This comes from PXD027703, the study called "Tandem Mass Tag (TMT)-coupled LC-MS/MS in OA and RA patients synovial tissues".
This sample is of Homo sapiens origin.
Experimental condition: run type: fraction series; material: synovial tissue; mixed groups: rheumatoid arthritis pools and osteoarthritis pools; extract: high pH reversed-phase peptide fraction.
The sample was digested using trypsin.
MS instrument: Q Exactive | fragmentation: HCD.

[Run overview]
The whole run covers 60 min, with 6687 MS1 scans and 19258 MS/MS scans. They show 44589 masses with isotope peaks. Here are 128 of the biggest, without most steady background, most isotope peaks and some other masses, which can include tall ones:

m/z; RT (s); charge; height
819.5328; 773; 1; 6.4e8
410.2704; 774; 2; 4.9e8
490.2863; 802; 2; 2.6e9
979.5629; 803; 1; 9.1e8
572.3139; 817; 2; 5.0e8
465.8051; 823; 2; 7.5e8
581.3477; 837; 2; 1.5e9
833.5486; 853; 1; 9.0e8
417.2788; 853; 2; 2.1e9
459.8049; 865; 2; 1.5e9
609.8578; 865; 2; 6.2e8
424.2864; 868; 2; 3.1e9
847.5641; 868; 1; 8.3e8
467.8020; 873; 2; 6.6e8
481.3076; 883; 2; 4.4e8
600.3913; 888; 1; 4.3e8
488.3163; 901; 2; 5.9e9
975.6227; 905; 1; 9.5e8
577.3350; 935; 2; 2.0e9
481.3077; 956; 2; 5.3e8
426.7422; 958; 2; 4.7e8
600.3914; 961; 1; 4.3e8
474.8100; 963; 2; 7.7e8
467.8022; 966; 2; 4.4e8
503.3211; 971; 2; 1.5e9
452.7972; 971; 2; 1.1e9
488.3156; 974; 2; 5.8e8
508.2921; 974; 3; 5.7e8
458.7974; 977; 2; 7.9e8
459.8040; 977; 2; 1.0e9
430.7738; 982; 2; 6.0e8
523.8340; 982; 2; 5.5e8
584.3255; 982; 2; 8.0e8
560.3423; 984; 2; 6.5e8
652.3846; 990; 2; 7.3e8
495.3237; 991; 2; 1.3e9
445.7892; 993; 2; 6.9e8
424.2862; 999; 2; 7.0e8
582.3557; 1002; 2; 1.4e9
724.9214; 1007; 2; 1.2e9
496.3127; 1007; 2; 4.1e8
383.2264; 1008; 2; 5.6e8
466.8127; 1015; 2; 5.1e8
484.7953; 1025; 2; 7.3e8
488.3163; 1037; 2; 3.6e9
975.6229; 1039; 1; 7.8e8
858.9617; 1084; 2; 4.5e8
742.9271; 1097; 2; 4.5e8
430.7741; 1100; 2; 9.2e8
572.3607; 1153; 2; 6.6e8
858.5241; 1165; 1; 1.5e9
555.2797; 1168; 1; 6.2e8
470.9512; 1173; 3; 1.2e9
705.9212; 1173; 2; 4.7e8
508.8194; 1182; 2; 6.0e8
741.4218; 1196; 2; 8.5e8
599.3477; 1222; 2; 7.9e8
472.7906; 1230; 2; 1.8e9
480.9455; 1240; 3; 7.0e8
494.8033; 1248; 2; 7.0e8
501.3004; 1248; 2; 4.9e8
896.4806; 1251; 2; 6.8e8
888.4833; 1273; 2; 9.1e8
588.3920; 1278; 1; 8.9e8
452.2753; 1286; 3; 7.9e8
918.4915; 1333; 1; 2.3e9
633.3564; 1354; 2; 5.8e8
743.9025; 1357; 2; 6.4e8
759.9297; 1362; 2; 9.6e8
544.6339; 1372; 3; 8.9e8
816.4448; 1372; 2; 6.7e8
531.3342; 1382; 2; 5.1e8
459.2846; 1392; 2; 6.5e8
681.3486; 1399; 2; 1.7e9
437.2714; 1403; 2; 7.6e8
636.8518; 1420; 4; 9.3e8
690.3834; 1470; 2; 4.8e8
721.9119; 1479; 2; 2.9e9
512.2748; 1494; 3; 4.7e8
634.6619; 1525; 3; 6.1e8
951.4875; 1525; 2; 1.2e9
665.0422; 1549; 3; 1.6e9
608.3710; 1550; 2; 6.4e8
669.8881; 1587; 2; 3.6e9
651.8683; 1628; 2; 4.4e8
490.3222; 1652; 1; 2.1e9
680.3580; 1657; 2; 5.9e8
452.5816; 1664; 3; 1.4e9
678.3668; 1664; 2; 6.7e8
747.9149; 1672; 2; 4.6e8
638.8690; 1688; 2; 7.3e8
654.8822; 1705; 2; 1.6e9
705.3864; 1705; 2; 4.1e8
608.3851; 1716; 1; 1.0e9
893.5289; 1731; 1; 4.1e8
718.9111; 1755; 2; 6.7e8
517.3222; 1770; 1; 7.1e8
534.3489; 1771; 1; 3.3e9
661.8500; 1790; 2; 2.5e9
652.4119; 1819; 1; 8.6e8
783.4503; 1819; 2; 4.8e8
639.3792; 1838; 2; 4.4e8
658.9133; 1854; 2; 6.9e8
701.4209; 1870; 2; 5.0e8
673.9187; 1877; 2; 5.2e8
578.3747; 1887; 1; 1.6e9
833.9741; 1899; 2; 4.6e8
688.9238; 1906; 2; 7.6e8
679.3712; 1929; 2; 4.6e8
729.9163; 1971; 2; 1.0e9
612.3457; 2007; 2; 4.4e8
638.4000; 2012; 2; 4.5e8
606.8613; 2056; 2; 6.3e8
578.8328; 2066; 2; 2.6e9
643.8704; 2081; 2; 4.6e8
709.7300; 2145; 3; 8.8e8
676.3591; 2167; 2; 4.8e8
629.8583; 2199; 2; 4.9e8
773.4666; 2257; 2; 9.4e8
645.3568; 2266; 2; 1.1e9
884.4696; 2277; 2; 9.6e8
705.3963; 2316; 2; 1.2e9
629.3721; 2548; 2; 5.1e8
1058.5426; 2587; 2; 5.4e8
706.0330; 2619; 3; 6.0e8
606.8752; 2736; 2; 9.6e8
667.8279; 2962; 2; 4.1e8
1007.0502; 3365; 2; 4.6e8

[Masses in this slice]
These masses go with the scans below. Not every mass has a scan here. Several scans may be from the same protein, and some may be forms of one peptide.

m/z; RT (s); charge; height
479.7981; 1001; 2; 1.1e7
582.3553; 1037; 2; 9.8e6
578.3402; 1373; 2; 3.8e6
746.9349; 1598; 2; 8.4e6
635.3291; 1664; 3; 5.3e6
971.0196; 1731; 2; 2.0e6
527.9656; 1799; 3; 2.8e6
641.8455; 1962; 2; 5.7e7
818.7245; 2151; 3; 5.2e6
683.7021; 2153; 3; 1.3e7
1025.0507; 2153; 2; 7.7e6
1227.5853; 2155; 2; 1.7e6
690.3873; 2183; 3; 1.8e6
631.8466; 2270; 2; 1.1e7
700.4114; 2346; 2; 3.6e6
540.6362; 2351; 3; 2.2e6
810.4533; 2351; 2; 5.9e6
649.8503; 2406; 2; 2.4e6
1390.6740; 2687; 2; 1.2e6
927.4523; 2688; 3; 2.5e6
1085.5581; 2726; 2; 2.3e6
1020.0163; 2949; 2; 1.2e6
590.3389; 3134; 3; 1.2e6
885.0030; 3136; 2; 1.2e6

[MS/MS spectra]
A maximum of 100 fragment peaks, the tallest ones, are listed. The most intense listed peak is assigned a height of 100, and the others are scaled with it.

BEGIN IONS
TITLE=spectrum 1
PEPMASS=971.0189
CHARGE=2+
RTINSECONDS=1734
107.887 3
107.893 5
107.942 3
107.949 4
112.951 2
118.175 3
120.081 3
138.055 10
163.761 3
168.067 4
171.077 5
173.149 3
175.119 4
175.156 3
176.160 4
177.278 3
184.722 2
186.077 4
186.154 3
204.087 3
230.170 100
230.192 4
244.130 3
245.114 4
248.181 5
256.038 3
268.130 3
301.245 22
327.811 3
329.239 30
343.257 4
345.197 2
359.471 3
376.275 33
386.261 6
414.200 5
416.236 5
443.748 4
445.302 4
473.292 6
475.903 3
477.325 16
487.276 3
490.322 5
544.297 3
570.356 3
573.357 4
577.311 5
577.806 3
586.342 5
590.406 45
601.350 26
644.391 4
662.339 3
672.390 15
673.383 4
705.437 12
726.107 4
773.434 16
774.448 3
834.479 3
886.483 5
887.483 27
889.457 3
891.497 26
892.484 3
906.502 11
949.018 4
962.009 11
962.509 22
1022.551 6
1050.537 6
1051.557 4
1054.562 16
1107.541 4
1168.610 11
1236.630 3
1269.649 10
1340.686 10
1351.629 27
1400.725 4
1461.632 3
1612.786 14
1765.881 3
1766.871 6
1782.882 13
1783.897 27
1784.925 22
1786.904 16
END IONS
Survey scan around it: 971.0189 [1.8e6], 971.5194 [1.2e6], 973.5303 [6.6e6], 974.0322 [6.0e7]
Matched peaks:
* 376.275 = y1
* 477.325 = y2
* 590.406 = y3
* 705.437 = y4
* 834.479 = y5
* 891.497 = y6
* 1054.562 = y7
* 1168.610 = y8
* 1269.649 = y9
* 1340.686 = y10
* 1612.786 = y13
* 329.239 = b1
* 386.261 = b2
* 473.292 = b3
* 601.350 = b4
* 672.390 = b5
* 773.434 = b6
* 887.483 = b7
* 1050.537 = b8
* 1351.629 = b11
* 662.339 = y10-NH3 2+
* 301.245 = a1
* 445.302 = a3
* 573.357 = a4
* 644.391 = a5
* 1022.551 = a8
* 962.009 = prec-H2O 2+
* 962.509 = prec-NH3 2+
* 230.170 = cleaved tag
Possible sequences:
- [TMT6plex]-VGSQATNYGEDLTK[TMT6plex] (99%)
Protein: Reticulocalbin-1 (RCN1, Q15293)

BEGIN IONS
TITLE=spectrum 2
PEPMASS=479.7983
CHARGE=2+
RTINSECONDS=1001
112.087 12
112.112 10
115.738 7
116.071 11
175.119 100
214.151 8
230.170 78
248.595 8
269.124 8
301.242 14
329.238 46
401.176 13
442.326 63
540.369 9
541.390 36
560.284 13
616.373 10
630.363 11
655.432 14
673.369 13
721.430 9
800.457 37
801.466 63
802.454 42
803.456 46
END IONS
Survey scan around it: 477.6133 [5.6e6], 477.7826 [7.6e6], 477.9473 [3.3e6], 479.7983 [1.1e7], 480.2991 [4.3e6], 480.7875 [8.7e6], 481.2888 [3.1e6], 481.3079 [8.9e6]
Matched peaks: no ion series assigned
Possible sequences: no reliable match

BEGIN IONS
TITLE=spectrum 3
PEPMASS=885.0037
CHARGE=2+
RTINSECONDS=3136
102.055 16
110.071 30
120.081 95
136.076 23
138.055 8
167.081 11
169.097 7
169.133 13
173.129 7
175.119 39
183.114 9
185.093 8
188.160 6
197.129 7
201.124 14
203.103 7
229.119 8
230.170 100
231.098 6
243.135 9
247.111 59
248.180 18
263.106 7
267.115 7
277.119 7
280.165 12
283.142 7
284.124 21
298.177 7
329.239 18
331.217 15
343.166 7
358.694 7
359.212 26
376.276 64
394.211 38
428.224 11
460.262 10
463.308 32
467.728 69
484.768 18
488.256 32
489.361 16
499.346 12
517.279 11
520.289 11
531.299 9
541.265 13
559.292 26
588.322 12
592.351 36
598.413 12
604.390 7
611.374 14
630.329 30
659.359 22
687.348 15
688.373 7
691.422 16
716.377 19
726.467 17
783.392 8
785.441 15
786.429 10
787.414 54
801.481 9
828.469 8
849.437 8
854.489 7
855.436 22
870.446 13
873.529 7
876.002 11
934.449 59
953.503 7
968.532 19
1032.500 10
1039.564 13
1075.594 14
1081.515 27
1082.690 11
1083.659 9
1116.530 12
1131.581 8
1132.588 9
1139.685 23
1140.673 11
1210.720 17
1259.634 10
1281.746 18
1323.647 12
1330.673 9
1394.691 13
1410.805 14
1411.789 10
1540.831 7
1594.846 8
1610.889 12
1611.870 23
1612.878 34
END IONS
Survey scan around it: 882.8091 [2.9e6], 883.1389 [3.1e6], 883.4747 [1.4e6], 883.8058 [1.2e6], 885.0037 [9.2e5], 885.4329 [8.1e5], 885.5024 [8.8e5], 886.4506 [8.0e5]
Matched peaks:
* 175.119 = y1
* 801.481 = y7
* 1139.685 = y11
* 1210.720 = y12
* 1281.746 = y13
* 1410.805 = y14
* 359.212 = b1
* 488.256 = b2
* 559.292 = b3
* 630.329 = b4
* 687.348 = b5
* 855.436 = b7
* 968.532 = b8
* 1039.564 = b9
* 331.217 = a1
* 460.262 = a2
* 531.299 = a3
* 659.359 = a5
* 876.002 = prec-H2O 2+
* 102.055 = imm E
* 230.170 = cleaved tag
Possible sequences:
- [TMT6plex]-EEAAGPALALSLIER (99%)
Protein: 1-phosphatidylinositol 4,5-bisphosphate phosphodiesterase delta-1 (PLCD1, P51178)

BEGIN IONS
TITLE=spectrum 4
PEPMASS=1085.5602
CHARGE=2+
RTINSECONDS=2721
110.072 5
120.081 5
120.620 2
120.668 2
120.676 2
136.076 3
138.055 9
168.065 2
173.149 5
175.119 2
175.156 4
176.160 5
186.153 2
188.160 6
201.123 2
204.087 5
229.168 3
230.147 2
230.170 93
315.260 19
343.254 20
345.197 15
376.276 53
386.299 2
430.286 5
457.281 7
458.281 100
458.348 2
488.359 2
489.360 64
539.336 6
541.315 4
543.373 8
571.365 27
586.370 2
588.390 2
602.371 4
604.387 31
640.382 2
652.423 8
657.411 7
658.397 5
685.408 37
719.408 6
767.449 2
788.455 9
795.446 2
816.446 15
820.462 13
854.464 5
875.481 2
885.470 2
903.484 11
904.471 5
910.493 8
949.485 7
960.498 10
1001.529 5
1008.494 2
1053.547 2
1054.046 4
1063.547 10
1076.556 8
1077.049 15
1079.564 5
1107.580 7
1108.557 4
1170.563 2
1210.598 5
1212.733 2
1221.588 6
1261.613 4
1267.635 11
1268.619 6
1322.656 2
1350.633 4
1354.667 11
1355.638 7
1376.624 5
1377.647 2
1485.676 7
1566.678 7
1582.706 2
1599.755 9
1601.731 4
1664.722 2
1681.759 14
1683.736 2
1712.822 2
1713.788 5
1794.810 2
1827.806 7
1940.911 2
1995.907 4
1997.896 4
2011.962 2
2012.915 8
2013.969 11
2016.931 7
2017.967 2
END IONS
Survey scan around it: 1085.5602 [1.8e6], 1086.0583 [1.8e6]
Matched peaks:
* 376.276 = y1
* 489.360 = y2
* 604.387 = y3
* 719.408 = y4
* 820.462 = y5
* 1063.547 = y7
* 1267.635 = y9
* 1354.667 = y10
* 1599.755 = y12
* 1712.822 = y13
* 343.254 = b1
* 458.281 = b2
* 571.365 = b3
* 685.408 = b4
* 816.446 = b5
* 903.484 = b6
* 960.498 = b7
* 1107.580 = b8
* 1681.759 = b13
* 586.370 = y3-H2O
* 885.470 = b6-H2O
* 1664.722 = b13-NH3
* 315.260 = a1
* 430.286 = a2
* 543.373 = a3
* 657.411 = a4
* 788.455 = a5
* 875.481 = a6
* 1076.556 = prec-H2O 2+
* 1077.049 = prec-NH3 2+
* 120.081 = imm F
* 230.170 = cleaved tag
Possible sequences:
- [TMT6plex]-IDINMSGFNETDDLK[TMT6plex] (99%)
Protein: Plastin-3 (PLS3, P13797)

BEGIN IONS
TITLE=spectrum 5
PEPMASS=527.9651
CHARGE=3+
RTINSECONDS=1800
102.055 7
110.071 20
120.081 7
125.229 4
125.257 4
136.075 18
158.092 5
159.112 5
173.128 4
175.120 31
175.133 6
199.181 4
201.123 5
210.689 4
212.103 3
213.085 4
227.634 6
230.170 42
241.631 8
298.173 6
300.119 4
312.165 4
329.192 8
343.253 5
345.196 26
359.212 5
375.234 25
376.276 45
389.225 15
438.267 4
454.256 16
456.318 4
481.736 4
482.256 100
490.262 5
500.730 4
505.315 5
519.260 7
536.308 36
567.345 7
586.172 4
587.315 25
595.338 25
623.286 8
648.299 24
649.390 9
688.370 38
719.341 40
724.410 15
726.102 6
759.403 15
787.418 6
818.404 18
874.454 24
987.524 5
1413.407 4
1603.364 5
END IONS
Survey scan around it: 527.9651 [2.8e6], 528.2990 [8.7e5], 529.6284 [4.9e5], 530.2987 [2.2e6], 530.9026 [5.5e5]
Matched peaks:
* 175.120 = y1
* 375.234 = y3
* 490.262 = y4
* 587.315 = y5
* 688.370 = y6
* 874.454 = y8
* 345.196 = b1
* 482.256 = b2
* 241.631 = b2 2+
* 595.338 = b3
* 298.173 = b3 2+
* 158.092 = y1-NH3
* 389.225 = b5-H2O 2+
* 454.256 = a2
* 567.345 = a3
* 173.128 = internal IS-CO
* 201.123 = internal IS
* 213.085 = internal PD
* 300.119 = internal PDS
* 110.071 = imm H
* 230.170 = cleaved tag
Possible sequences:
- [TMT6plex]-DHLISVTPDSIR (99%)
Protein: Inter-alpha-trypsin inhibitor heavy chain H5 (ITIH5, Q86UX2)

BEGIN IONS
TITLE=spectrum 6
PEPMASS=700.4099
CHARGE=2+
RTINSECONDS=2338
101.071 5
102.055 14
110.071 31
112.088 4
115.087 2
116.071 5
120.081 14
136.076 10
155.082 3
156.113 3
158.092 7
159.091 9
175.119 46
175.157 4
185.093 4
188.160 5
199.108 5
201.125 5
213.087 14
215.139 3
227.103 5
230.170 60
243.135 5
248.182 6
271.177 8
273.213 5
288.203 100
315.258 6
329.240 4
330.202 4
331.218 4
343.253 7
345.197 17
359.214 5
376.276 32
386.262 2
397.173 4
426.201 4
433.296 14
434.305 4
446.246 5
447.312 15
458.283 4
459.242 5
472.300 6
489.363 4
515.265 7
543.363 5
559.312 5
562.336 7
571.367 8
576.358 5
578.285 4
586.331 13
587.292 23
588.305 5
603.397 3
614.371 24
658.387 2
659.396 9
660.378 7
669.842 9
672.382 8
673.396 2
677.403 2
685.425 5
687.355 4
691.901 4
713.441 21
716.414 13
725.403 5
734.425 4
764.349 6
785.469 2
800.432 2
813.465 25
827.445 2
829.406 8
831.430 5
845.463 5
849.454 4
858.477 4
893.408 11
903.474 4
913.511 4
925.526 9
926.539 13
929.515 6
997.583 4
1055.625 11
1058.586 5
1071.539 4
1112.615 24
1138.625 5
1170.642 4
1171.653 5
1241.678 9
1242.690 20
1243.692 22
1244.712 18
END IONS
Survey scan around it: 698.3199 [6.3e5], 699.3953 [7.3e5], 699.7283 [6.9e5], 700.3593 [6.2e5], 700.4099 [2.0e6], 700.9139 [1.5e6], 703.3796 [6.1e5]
Matched peaks:
* 175.119 = y1
* 288.203 = y2
* 1055.625 = y10
* 345.197 = b1
* 459.242 = b3
* 587.292 = b4
* 813.465 = b6
* 926.539 = b7
* 997.583 = b8
* 1112.615 = b9
* 158.092 = y1-NH3
* 271.177 = y2-NH3
* 785.469 = a6
* 691.901 = prec-NH3 2+
* 101.071 = imm Q
* 112.088 = imm R-NH3
* 230.170 = cleaved tag
Possible sequences:
- [TMT6plex]-N[Deamidated]GGQILIADLR (99%)
Protein: Protein SEC13 homolog (SEC13, P55735)

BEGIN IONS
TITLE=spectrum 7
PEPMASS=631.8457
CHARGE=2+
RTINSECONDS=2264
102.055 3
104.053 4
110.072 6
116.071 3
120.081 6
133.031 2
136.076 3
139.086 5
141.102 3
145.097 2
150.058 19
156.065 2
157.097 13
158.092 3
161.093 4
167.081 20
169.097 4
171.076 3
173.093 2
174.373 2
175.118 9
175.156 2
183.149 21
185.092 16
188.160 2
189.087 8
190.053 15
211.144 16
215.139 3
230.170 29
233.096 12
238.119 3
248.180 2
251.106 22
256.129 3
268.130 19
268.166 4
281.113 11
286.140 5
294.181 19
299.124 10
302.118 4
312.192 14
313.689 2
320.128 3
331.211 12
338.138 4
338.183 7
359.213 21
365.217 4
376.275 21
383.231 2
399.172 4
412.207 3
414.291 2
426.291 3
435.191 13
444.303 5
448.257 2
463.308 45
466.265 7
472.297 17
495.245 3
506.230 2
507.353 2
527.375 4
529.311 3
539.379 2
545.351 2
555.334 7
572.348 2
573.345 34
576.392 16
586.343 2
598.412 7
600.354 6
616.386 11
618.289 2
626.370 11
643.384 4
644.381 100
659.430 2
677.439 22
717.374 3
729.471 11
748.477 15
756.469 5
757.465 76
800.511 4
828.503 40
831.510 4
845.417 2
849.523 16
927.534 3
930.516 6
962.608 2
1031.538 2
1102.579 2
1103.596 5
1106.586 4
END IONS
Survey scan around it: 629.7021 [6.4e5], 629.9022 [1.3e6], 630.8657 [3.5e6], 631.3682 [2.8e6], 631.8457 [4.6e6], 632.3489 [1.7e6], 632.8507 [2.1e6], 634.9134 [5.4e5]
Matched peaks: no ion series assigned
Possible sequences: not identified

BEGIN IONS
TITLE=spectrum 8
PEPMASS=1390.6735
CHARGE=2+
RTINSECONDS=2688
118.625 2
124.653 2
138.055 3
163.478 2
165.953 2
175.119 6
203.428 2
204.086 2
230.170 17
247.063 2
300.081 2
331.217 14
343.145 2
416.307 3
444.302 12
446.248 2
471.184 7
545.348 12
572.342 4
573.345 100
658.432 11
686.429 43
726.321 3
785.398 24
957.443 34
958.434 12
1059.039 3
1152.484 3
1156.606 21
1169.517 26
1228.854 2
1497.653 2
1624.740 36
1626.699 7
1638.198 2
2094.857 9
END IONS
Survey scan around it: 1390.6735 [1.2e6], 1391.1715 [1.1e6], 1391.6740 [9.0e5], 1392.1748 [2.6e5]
Matched peaks:
* 175.119 = y1
* 785.398 = y6
* 957.443 = y8
* 1169.517 = y10
* 1624.740 = y14
* 331.217 = b1
* 444.302 = b2
* 573.345 = b3
* 686.429 = b4
* 1156.606 = b9
* 416.307 = a2
* 545.348 = a3
* 658.432 = a4
* 343.145 = internal PNM
* 471.184 = internal PGNSD
* 230.170 = cleaved tag
Possible sequences:
- [TMT6plex]-TLEIPGNSDPNMIPDGDFNSYVR (90%)
Protein: Complement C4-A (C4A, P0C0L4) (or a close relative)

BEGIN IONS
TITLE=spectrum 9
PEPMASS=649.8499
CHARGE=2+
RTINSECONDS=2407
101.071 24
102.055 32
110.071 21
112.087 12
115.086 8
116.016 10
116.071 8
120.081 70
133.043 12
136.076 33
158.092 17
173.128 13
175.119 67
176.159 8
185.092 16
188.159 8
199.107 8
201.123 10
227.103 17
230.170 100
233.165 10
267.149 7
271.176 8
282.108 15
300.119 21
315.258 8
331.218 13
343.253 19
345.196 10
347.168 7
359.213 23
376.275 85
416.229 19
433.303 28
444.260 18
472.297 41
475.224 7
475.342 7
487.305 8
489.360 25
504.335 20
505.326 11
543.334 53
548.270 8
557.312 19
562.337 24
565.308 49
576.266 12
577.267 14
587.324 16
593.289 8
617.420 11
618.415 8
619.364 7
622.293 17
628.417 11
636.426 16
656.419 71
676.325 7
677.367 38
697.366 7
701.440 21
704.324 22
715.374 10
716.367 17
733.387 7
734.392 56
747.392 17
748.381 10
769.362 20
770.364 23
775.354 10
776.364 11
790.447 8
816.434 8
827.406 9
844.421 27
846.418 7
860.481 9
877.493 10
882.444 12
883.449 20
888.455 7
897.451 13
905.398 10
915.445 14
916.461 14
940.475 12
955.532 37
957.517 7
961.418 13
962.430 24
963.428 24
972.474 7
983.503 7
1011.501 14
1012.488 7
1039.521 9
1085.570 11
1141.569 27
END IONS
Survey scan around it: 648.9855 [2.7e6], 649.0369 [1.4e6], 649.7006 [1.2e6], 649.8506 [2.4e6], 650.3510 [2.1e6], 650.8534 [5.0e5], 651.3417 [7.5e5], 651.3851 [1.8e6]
Matched peaks:
* 175.119 = y1
* 565.308 = y4
* 827.406 = y6
* 359.213 = b1
* 472.297 = b2
* 619.364 = b3
* 734.392 = b4
* 897.451 = b5
* 1011.501 = b6
* 158.092 = y1-NH3
* 271.176 = y2-NH3
* 331.218 = a1
* 983.503 = a6
* 102.055 = imm E
* 112.087 = imm R-NH3
* 120.081 = imm F
* 136.076 = imm Y
* 230.170 = cleaved tag
Possible sequences:
- [TMT6plex]-ELFDYNLR (99%)
Protein: E3 ubiquitin-protein ligase UBR4 (UBR4, Q5T4S7)
Probably co-isolated: [TMT6plex]-IEDEQALGIQLQK[TMT6plex] (3+, m/z 648.38): y1 376.275, y2 504.335, b3 587.324, y3 617.420, b4 716.367, b5 844.421, b8 1085.570

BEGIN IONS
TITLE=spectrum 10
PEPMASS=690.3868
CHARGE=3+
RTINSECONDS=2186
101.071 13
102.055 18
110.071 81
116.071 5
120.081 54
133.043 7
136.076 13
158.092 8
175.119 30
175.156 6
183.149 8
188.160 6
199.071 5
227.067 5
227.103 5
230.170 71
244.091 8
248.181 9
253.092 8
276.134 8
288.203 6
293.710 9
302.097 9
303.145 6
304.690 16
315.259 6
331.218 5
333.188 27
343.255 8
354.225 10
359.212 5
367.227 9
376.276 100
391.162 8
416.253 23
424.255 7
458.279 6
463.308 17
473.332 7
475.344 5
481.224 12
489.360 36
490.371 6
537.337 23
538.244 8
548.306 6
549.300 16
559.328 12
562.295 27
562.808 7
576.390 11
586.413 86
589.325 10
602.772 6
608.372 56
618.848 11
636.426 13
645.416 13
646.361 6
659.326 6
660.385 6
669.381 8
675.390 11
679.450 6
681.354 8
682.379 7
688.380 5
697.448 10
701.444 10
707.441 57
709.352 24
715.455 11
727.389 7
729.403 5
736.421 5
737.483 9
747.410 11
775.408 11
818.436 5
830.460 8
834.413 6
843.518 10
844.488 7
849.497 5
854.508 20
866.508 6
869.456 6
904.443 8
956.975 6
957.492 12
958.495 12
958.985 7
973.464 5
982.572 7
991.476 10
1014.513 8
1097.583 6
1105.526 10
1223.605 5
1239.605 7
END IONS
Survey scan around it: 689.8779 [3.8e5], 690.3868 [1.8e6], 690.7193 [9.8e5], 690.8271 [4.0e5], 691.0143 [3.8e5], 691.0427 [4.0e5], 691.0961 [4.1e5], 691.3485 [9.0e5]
Matched peaks:
* 376.276 = y1
* 489.360 = y2
* 586.413 = y3
* 293.710 = y3 2+
* 715.455 = y4
* 843.518 = y6
* 367.227 = b1
* 424.255 = b2
* 537.337 = b3
* 608.372 = b4
* 304.690 = b4 2+
* 707.441 = b5
* 354.225 = b5 2+
* 854.508 = b6
* 982.572 = b7
* 549.300 = b8 2+
* 697.448 = y4-H2O
* 679.450 = a5
* 227.103 = internal EP
* 244.091 = internal QD
* 276.134 = internal FQ
* 302.097 = internal DEG
* 391.162 = internal FQD
* 101.071 = imm Q
* 102.055 = imm E
* 110.071 = imm H
* 120.081 = imm F
* 230.170 = cleaved tag
Possible sequences:
- [TMT6plex]-HGLAVFQDEGAEPLK[TMT6plex] (99%)
Protein: Complement C4-A (C4A, P0C0L4) (or a close relative)

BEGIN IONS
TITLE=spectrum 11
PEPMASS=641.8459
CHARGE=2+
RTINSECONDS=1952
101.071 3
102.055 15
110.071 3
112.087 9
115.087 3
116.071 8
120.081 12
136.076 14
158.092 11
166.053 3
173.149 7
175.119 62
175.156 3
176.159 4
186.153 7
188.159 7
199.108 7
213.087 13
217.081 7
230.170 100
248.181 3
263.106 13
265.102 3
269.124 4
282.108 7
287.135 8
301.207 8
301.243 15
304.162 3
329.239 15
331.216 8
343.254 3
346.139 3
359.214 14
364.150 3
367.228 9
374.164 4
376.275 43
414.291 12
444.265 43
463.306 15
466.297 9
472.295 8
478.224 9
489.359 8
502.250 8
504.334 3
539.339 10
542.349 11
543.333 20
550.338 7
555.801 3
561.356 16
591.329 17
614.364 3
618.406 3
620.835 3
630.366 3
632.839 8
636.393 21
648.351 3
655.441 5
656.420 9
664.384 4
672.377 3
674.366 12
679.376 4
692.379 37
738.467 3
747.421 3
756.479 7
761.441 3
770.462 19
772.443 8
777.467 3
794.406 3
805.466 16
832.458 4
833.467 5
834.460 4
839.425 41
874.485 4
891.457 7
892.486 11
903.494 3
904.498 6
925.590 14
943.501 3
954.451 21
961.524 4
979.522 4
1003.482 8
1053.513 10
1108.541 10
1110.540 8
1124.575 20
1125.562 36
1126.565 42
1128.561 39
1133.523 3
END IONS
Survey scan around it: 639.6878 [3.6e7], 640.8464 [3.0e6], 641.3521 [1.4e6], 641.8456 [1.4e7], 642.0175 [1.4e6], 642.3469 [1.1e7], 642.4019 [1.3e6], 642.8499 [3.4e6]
Matched peaks:
* 175.119 = y1
* 304.162 = y2
* 478.224 = y4
* 839.425 = y7
* 954.451 = y8
* 329.239 = b1
* 444.265 = b2
* 591.329 = b3
* 692.379 = b4
* 805.466 = b5
* 892.486 = b6
* 979.522 = b7
* 158.092 = y1-NH3
* 287.135 = y2-NH3
* 374.164 = y3-NH3
* 674.366 = b4-H2O
* 874.485 = b6-H2O
* 961.524 = b7-H2O
* 301.243 = a1
* 664.384 = a4
* 777.467 = a5
* 632.839 = prec-H2O 2+
* 346.139 = internal DFT-H2O
* 364.150 = internal DFT
* 102.055 = imm E
* 112.087 = imm R-NH3
* 120.081 = imm F
* 230.170 = cleaved tag
Possible sequences:
- [TMT6plex]-VDFTLSSER (99%)
Protein: Complement C4-A (C4A, P0C0L4) (or a close relative)

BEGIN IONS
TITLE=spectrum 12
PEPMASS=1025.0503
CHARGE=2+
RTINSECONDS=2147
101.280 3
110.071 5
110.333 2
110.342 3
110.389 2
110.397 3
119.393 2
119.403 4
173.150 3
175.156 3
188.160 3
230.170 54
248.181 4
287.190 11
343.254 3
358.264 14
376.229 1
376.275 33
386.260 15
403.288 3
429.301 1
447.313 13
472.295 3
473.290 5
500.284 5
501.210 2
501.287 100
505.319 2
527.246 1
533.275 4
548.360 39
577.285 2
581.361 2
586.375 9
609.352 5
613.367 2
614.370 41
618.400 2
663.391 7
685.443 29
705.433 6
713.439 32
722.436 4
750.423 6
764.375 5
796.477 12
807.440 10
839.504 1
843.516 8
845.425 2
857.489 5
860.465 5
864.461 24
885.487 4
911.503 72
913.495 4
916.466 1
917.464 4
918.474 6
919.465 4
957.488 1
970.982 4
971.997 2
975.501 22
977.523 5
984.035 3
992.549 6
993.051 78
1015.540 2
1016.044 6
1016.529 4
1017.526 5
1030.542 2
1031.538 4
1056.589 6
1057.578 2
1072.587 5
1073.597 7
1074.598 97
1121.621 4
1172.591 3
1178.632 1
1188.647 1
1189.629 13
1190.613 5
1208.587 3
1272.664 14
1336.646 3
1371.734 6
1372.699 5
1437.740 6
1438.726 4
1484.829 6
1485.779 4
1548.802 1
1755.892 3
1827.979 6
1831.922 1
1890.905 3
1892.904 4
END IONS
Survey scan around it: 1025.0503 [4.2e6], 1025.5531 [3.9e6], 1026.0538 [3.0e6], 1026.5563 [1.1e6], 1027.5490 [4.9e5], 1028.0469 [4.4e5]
Matched peaks:
* 376.275 = y1
* 447.313 = y2
* 548.360 = y3
* 663.391 = y4
* 750.423 = y5
* 807.440 = y6
* 864.461 = y7
* 1074.598 = y9
* 1189.629 = y10
* 1548.802 = y13
* 287.190 = b1
* 386.260 = b2
* 501.287 = b3
* 614.370 = b4
* 713.439 = b5
* 975.501 = b7
* 429.301 = y2-H2O
* 1056.589 = y9-H2O
* 1057.578 = y9-NH3
* 1172.591 = y10-NH3
* 1272.664 = y11-CH4SO
* 1371.734 = y12-CH4SO
* 796.477 = b6-CH4SO
* 911.503 = b7-CH4SO
* 957.488 = b7-H2O
* 1437.740 = b13-CH4SO
* 358.264 = a2
* 473.290 = a3
* 586.375 = a4
* 685.443 = a5
* 993.051 = prec-CH4SO 2+
* 1016.044 = prec-H2O 2+
* 1016.529 = prec-NH3 2+
* 527.246 = internal PLGGSD
* 230.170 = cleaved tag
Possible sequences:
- [TMT6plex]-GVDIVM[Oxidation]DPLGGSDTAK[TMT6plex] (99%)
Protein: Synaptic vesicle membrane protein VAT-1 homolog (VAT1, Q99536)

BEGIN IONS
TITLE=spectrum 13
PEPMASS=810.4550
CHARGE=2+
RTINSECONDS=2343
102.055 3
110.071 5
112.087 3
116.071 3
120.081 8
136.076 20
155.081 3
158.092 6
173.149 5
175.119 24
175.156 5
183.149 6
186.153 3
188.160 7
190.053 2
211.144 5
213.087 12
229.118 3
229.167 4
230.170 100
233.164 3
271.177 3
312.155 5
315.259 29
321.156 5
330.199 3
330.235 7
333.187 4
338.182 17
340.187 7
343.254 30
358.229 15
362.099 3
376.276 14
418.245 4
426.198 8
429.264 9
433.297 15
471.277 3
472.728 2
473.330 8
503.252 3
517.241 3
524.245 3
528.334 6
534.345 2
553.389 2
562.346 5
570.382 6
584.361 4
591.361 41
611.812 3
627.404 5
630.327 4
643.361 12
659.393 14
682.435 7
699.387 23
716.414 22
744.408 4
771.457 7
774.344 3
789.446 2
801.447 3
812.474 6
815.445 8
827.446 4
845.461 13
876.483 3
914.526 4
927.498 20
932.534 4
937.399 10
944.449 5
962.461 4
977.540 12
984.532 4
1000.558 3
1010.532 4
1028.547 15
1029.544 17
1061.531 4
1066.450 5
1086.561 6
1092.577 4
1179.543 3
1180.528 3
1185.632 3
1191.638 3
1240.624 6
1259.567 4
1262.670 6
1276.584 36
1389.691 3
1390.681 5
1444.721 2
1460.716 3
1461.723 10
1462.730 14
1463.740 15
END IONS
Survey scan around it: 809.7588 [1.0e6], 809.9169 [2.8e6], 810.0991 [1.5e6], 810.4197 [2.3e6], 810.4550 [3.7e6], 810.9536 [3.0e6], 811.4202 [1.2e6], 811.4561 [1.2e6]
Matched peaks:
* 175.119 = y1
* 534.345 = y4
* 591.361 = y5
* 977.540 = y9
* 1092.577 = y10
* 1191.638 = y11
* 1262.670 = y12
* 358.229 = b1
* 429.264 = b2
* 528.334 = b3
* 643.361 = b4
* 744.408 = b5
* 815.445 = b6
* 1029.544 = b8
* 1086.561 = b9
* 1185.632 = b10
* 158.092 = y1-NH3
* 271.177 = y2-NH3
* 418.245 = y3-NH3
* 330.235 = a1
* 716.414 = a5
* 801.447 = prec-H2O 2+
* 112.087 = imm R-NH3
* 120.081 = imm F
* 230.170 = cleaved tag
Possible sequences:
- [TMT6plex]-QAVDTAVDGVFIR (99%)
Protein: Inter-alpha-trypsin inhibitor heavy chain H1 (ITIH1, P19827)

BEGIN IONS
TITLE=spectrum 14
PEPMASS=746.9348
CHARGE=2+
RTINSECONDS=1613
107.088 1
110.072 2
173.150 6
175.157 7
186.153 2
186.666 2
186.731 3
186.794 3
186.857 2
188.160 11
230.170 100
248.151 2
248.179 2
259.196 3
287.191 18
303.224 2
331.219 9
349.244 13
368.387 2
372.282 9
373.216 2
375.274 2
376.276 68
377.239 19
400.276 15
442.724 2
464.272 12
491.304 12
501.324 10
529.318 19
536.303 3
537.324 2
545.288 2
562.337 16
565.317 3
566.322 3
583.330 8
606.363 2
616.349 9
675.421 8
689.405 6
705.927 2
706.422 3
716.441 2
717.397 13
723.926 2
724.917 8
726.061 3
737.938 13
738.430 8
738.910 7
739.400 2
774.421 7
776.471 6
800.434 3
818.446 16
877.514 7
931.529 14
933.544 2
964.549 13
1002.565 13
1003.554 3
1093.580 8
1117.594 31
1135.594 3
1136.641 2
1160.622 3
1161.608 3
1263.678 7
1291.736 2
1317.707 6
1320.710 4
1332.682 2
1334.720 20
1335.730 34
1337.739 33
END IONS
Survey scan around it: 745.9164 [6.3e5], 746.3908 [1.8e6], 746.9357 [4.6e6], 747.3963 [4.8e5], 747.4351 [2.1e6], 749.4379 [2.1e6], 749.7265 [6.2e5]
Matched peaks:
* 376.276 = y1
* 491.304 = y2
* 562.337 = y3
* 675.421 = y4
* 776.471 = y5
* 877.514 = y6
* 964.549 = y7
* 1093.580 = y8
* 287.191 = b1
* 400.276 = b2
* 529.318 = b3
* 616.349 = b4
* 717.397 = b5
* 818.446 = b6
* 931.529 = b7
* 1002.565 = b8
* 1117.594 = b9
* 800.434 = b6-H2O
* 259.196 = a1
* 372.282 = a2
* 501.324 = a3
* 689.405 = a5
* 230.170 = cleaved tag
Possible sequences:
- [TMT6plex]-GLESTTLADK[TMT6plex] (99%)
Protein: Cysteine and glycine-rich protein 1 (CSRP1, P21291)

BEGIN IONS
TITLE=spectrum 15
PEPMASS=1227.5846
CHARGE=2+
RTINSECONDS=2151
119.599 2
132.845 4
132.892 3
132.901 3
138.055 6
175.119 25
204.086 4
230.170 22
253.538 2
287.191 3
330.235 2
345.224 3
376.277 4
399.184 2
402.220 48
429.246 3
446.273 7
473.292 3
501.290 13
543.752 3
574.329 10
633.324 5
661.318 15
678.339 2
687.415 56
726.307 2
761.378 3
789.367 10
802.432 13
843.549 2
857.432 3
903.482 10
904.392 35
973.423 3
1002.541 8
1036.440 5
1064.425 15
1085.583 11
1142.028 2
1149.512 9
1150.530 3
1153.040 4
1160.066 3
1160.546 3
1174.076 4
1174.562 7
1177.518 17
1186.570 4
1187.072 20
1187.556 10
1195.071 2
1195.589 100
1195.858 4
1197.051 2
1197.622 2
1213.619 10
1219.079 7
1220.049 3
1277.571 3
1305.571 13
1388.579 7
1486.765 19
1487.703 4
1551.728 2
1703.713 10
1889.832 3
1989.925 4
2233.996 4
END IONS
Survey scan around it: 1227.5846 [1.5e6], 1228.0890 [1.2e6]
Matched peaks:
* 175.119 = y1
* 345.224 = y3
* 446.273 = y4
* 574.329 = y5
* 687.415 = y6
* 802.432 = y7
* 903.482 = y8
* 1002.541 = y9
* 287.191 = b1
* 402.220 = b2
* 501.290 = b3
* 661.318 = b4
* 789.367 = b5
* 904.392 = b6
* 1064.425 = b7
* 1177.518 = b8
* 1305.571 = b9
* 429.246 = y4-NH3
* 1486.765 = y13-CH4SO
* 473.292 = a3
* 633.324 = a4
* 761.378 = a5
* 1036.440 = a7
* 1277.571 = a9
* 1195.589 = prec-CH4SO 2+
* 1219.079 = prec-NH3 2+
* 230.170 = cleaved tag
Possible sequences:
- [TMT6plex]-GDVC[Carbamidomethyl]QDC[Carbamidomethyl]IQM[Oxidation]VTDIQTAVR (99%)
Protein: Prosaposin (PSAP, P07602)

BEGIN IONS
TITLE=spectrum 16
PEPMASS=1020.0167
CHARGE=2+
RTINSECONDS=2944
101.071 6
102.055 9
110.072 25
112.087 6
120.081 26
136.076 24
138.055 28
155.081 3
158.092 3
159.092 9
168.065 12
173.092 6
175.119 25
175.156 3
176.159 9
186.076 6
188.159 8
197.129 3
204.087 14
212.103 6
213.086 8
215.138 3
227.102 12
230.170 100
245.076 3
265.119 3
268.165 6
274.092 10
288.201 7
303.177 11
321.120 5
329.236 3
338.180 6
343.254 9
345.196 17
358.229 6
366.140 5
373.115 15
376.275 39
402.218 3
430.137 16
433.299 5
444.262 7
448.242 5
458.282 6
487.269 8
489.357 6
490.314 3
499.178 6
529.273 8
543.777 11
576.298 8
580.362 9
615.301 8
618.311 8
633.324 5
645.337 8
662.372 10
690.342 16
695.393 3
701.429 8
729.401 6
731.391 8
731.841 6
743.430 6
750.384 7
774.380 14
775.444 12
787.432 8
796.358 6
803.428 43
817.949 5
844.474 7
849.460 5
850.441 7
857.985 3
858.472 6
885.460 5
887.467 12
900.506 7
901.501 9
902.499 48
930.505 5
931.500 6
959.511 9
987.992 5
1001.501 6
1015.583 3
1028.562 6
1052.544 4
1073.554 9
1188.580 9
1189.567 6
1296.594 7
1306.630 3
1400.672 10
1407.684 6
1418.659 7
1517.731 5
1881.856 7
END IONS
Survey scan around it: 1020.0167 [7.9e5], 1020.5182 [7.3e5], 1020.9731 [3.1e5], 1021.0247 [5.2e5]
Matched peaks:
* 448.242 = b2
* 576.298 = b3
* 633.324 = b4
* 690.342 = b5
* 803.428 = b6
* 902.499 = b7
* 959.511 = b8
* 1073.554 = b9
* 1188.580 = b10
* 1418.659 = b12
* 1517.731 = b13
* 615.301 = b4-H2O
* 885.460 = b7-NH3
* 1400.672 = b12-H2O
* 101.071 = imm Q
* 102.055 = imm E
* 120.081 = imm F
* 230.170 = cleaved tag
Possible sequences:
- [TMT6plex]-SMQGGLVGNDETVALTAF (99%)
Protein: Complement C4-A (C4A, P0C0L4) (or a close relative)

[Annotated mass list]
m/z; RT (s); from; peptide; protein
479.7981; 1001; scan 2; not assigned; -
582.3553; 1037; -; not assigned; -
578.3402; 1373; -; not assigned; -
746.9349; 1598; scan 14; [TMT6plex]-GLESTTLADK[TMT6plex]; CSRP1
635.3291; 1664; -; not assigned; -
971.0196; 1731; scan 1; [TMT6plex]-VGSQATNYGEDLTK[TMT6plex]; RCN1
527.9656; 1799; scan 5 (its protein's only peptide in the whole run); [TMT6plex]-DHLISVTPDSIR; ITIH5 (rests on one peptide)
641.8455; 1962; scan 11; [TMT6plex]-VDFTLSSER; C4A (or a close relative)
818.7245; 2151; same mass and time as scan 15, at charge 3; [TMT6plex]-GDVC[Carbamidomethyl]QDC[Carbamidomethyl]IQM[Oxidation]VTDIQTAVR; PSAP
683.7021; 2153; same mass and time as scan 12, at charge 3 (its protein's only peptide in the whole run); [TMT6plex]-GVDIVM[Oxidation]DPLGGSDTAK[TMT6plex]; VAT1 (rests on one peptide)
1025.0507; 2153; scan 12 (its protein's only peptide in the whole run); [TMT6plex]-GVDIVM[Oxidation]DPLGGSDTAK[TMT6plex]; VAT1 (rests on one peptide)
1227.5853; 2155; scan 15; [TMT6plex]-GDVC[Carbamidomethyl]QDC[Carbamidomethyl]IQM[Oxidation]VTDIQTAVR; PSAP
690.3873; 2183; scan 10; [TMT6plex]-HGLAVFQDEGAEPLK[TMT6plex]; C4A (or a close relative)
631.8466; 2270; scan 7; not assigned; -
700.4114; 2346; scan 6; [TMT6plex]-N[Deamidated]GGQILIADLR; SEC13
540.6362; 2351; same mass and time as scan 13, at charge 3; [TMT6plex]-QAVDTAVDGVFIR; ITIH1
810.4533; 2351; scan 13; [TMT6plex]-QAVDTAVDGVFIR; ITIH1
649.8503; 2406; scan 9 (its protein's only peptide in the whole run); [TMT6plex]-ELFDYNLR; UBR4 (rests on one peptide)
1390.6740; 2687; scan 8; [TMT6plex]-TLEIPGNSDPNMIPDGDFNSYVR; C4A (or a close relative)
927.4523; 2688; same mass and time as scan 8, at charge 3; [TMT6plex]-TLEIPGNSDPNMIPDGDFNSYVR; C4A (or a close relative)
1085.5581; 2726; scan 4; [TMT6plex]-IDINMSGFNETDDLK[TMT6plex]; PLS3
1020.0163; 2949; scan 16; [TMT6plex]-SMQGGLVGNDETVALTAF; C4A (or a close relative)
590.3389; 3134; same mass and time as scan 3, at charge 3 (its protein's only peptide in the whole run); [TMT6plex]-EEAAGPALALSLIER; PLCD1 (rests on one peptide)
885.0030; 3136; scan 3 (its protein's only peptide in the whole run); [TMT6plex]-EEAAGPALALSLIER; PLCD1 (rests on one peptide)

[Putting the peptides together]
- Scans 8, 10, 11 and 16: 4 peptides of Complement C4-A (C4A, P0C0L4). These scans cover residues 72-80, 957-979, 1127-1144 and 1151-1165 of its 1744 residues. Each could also come from a close relative.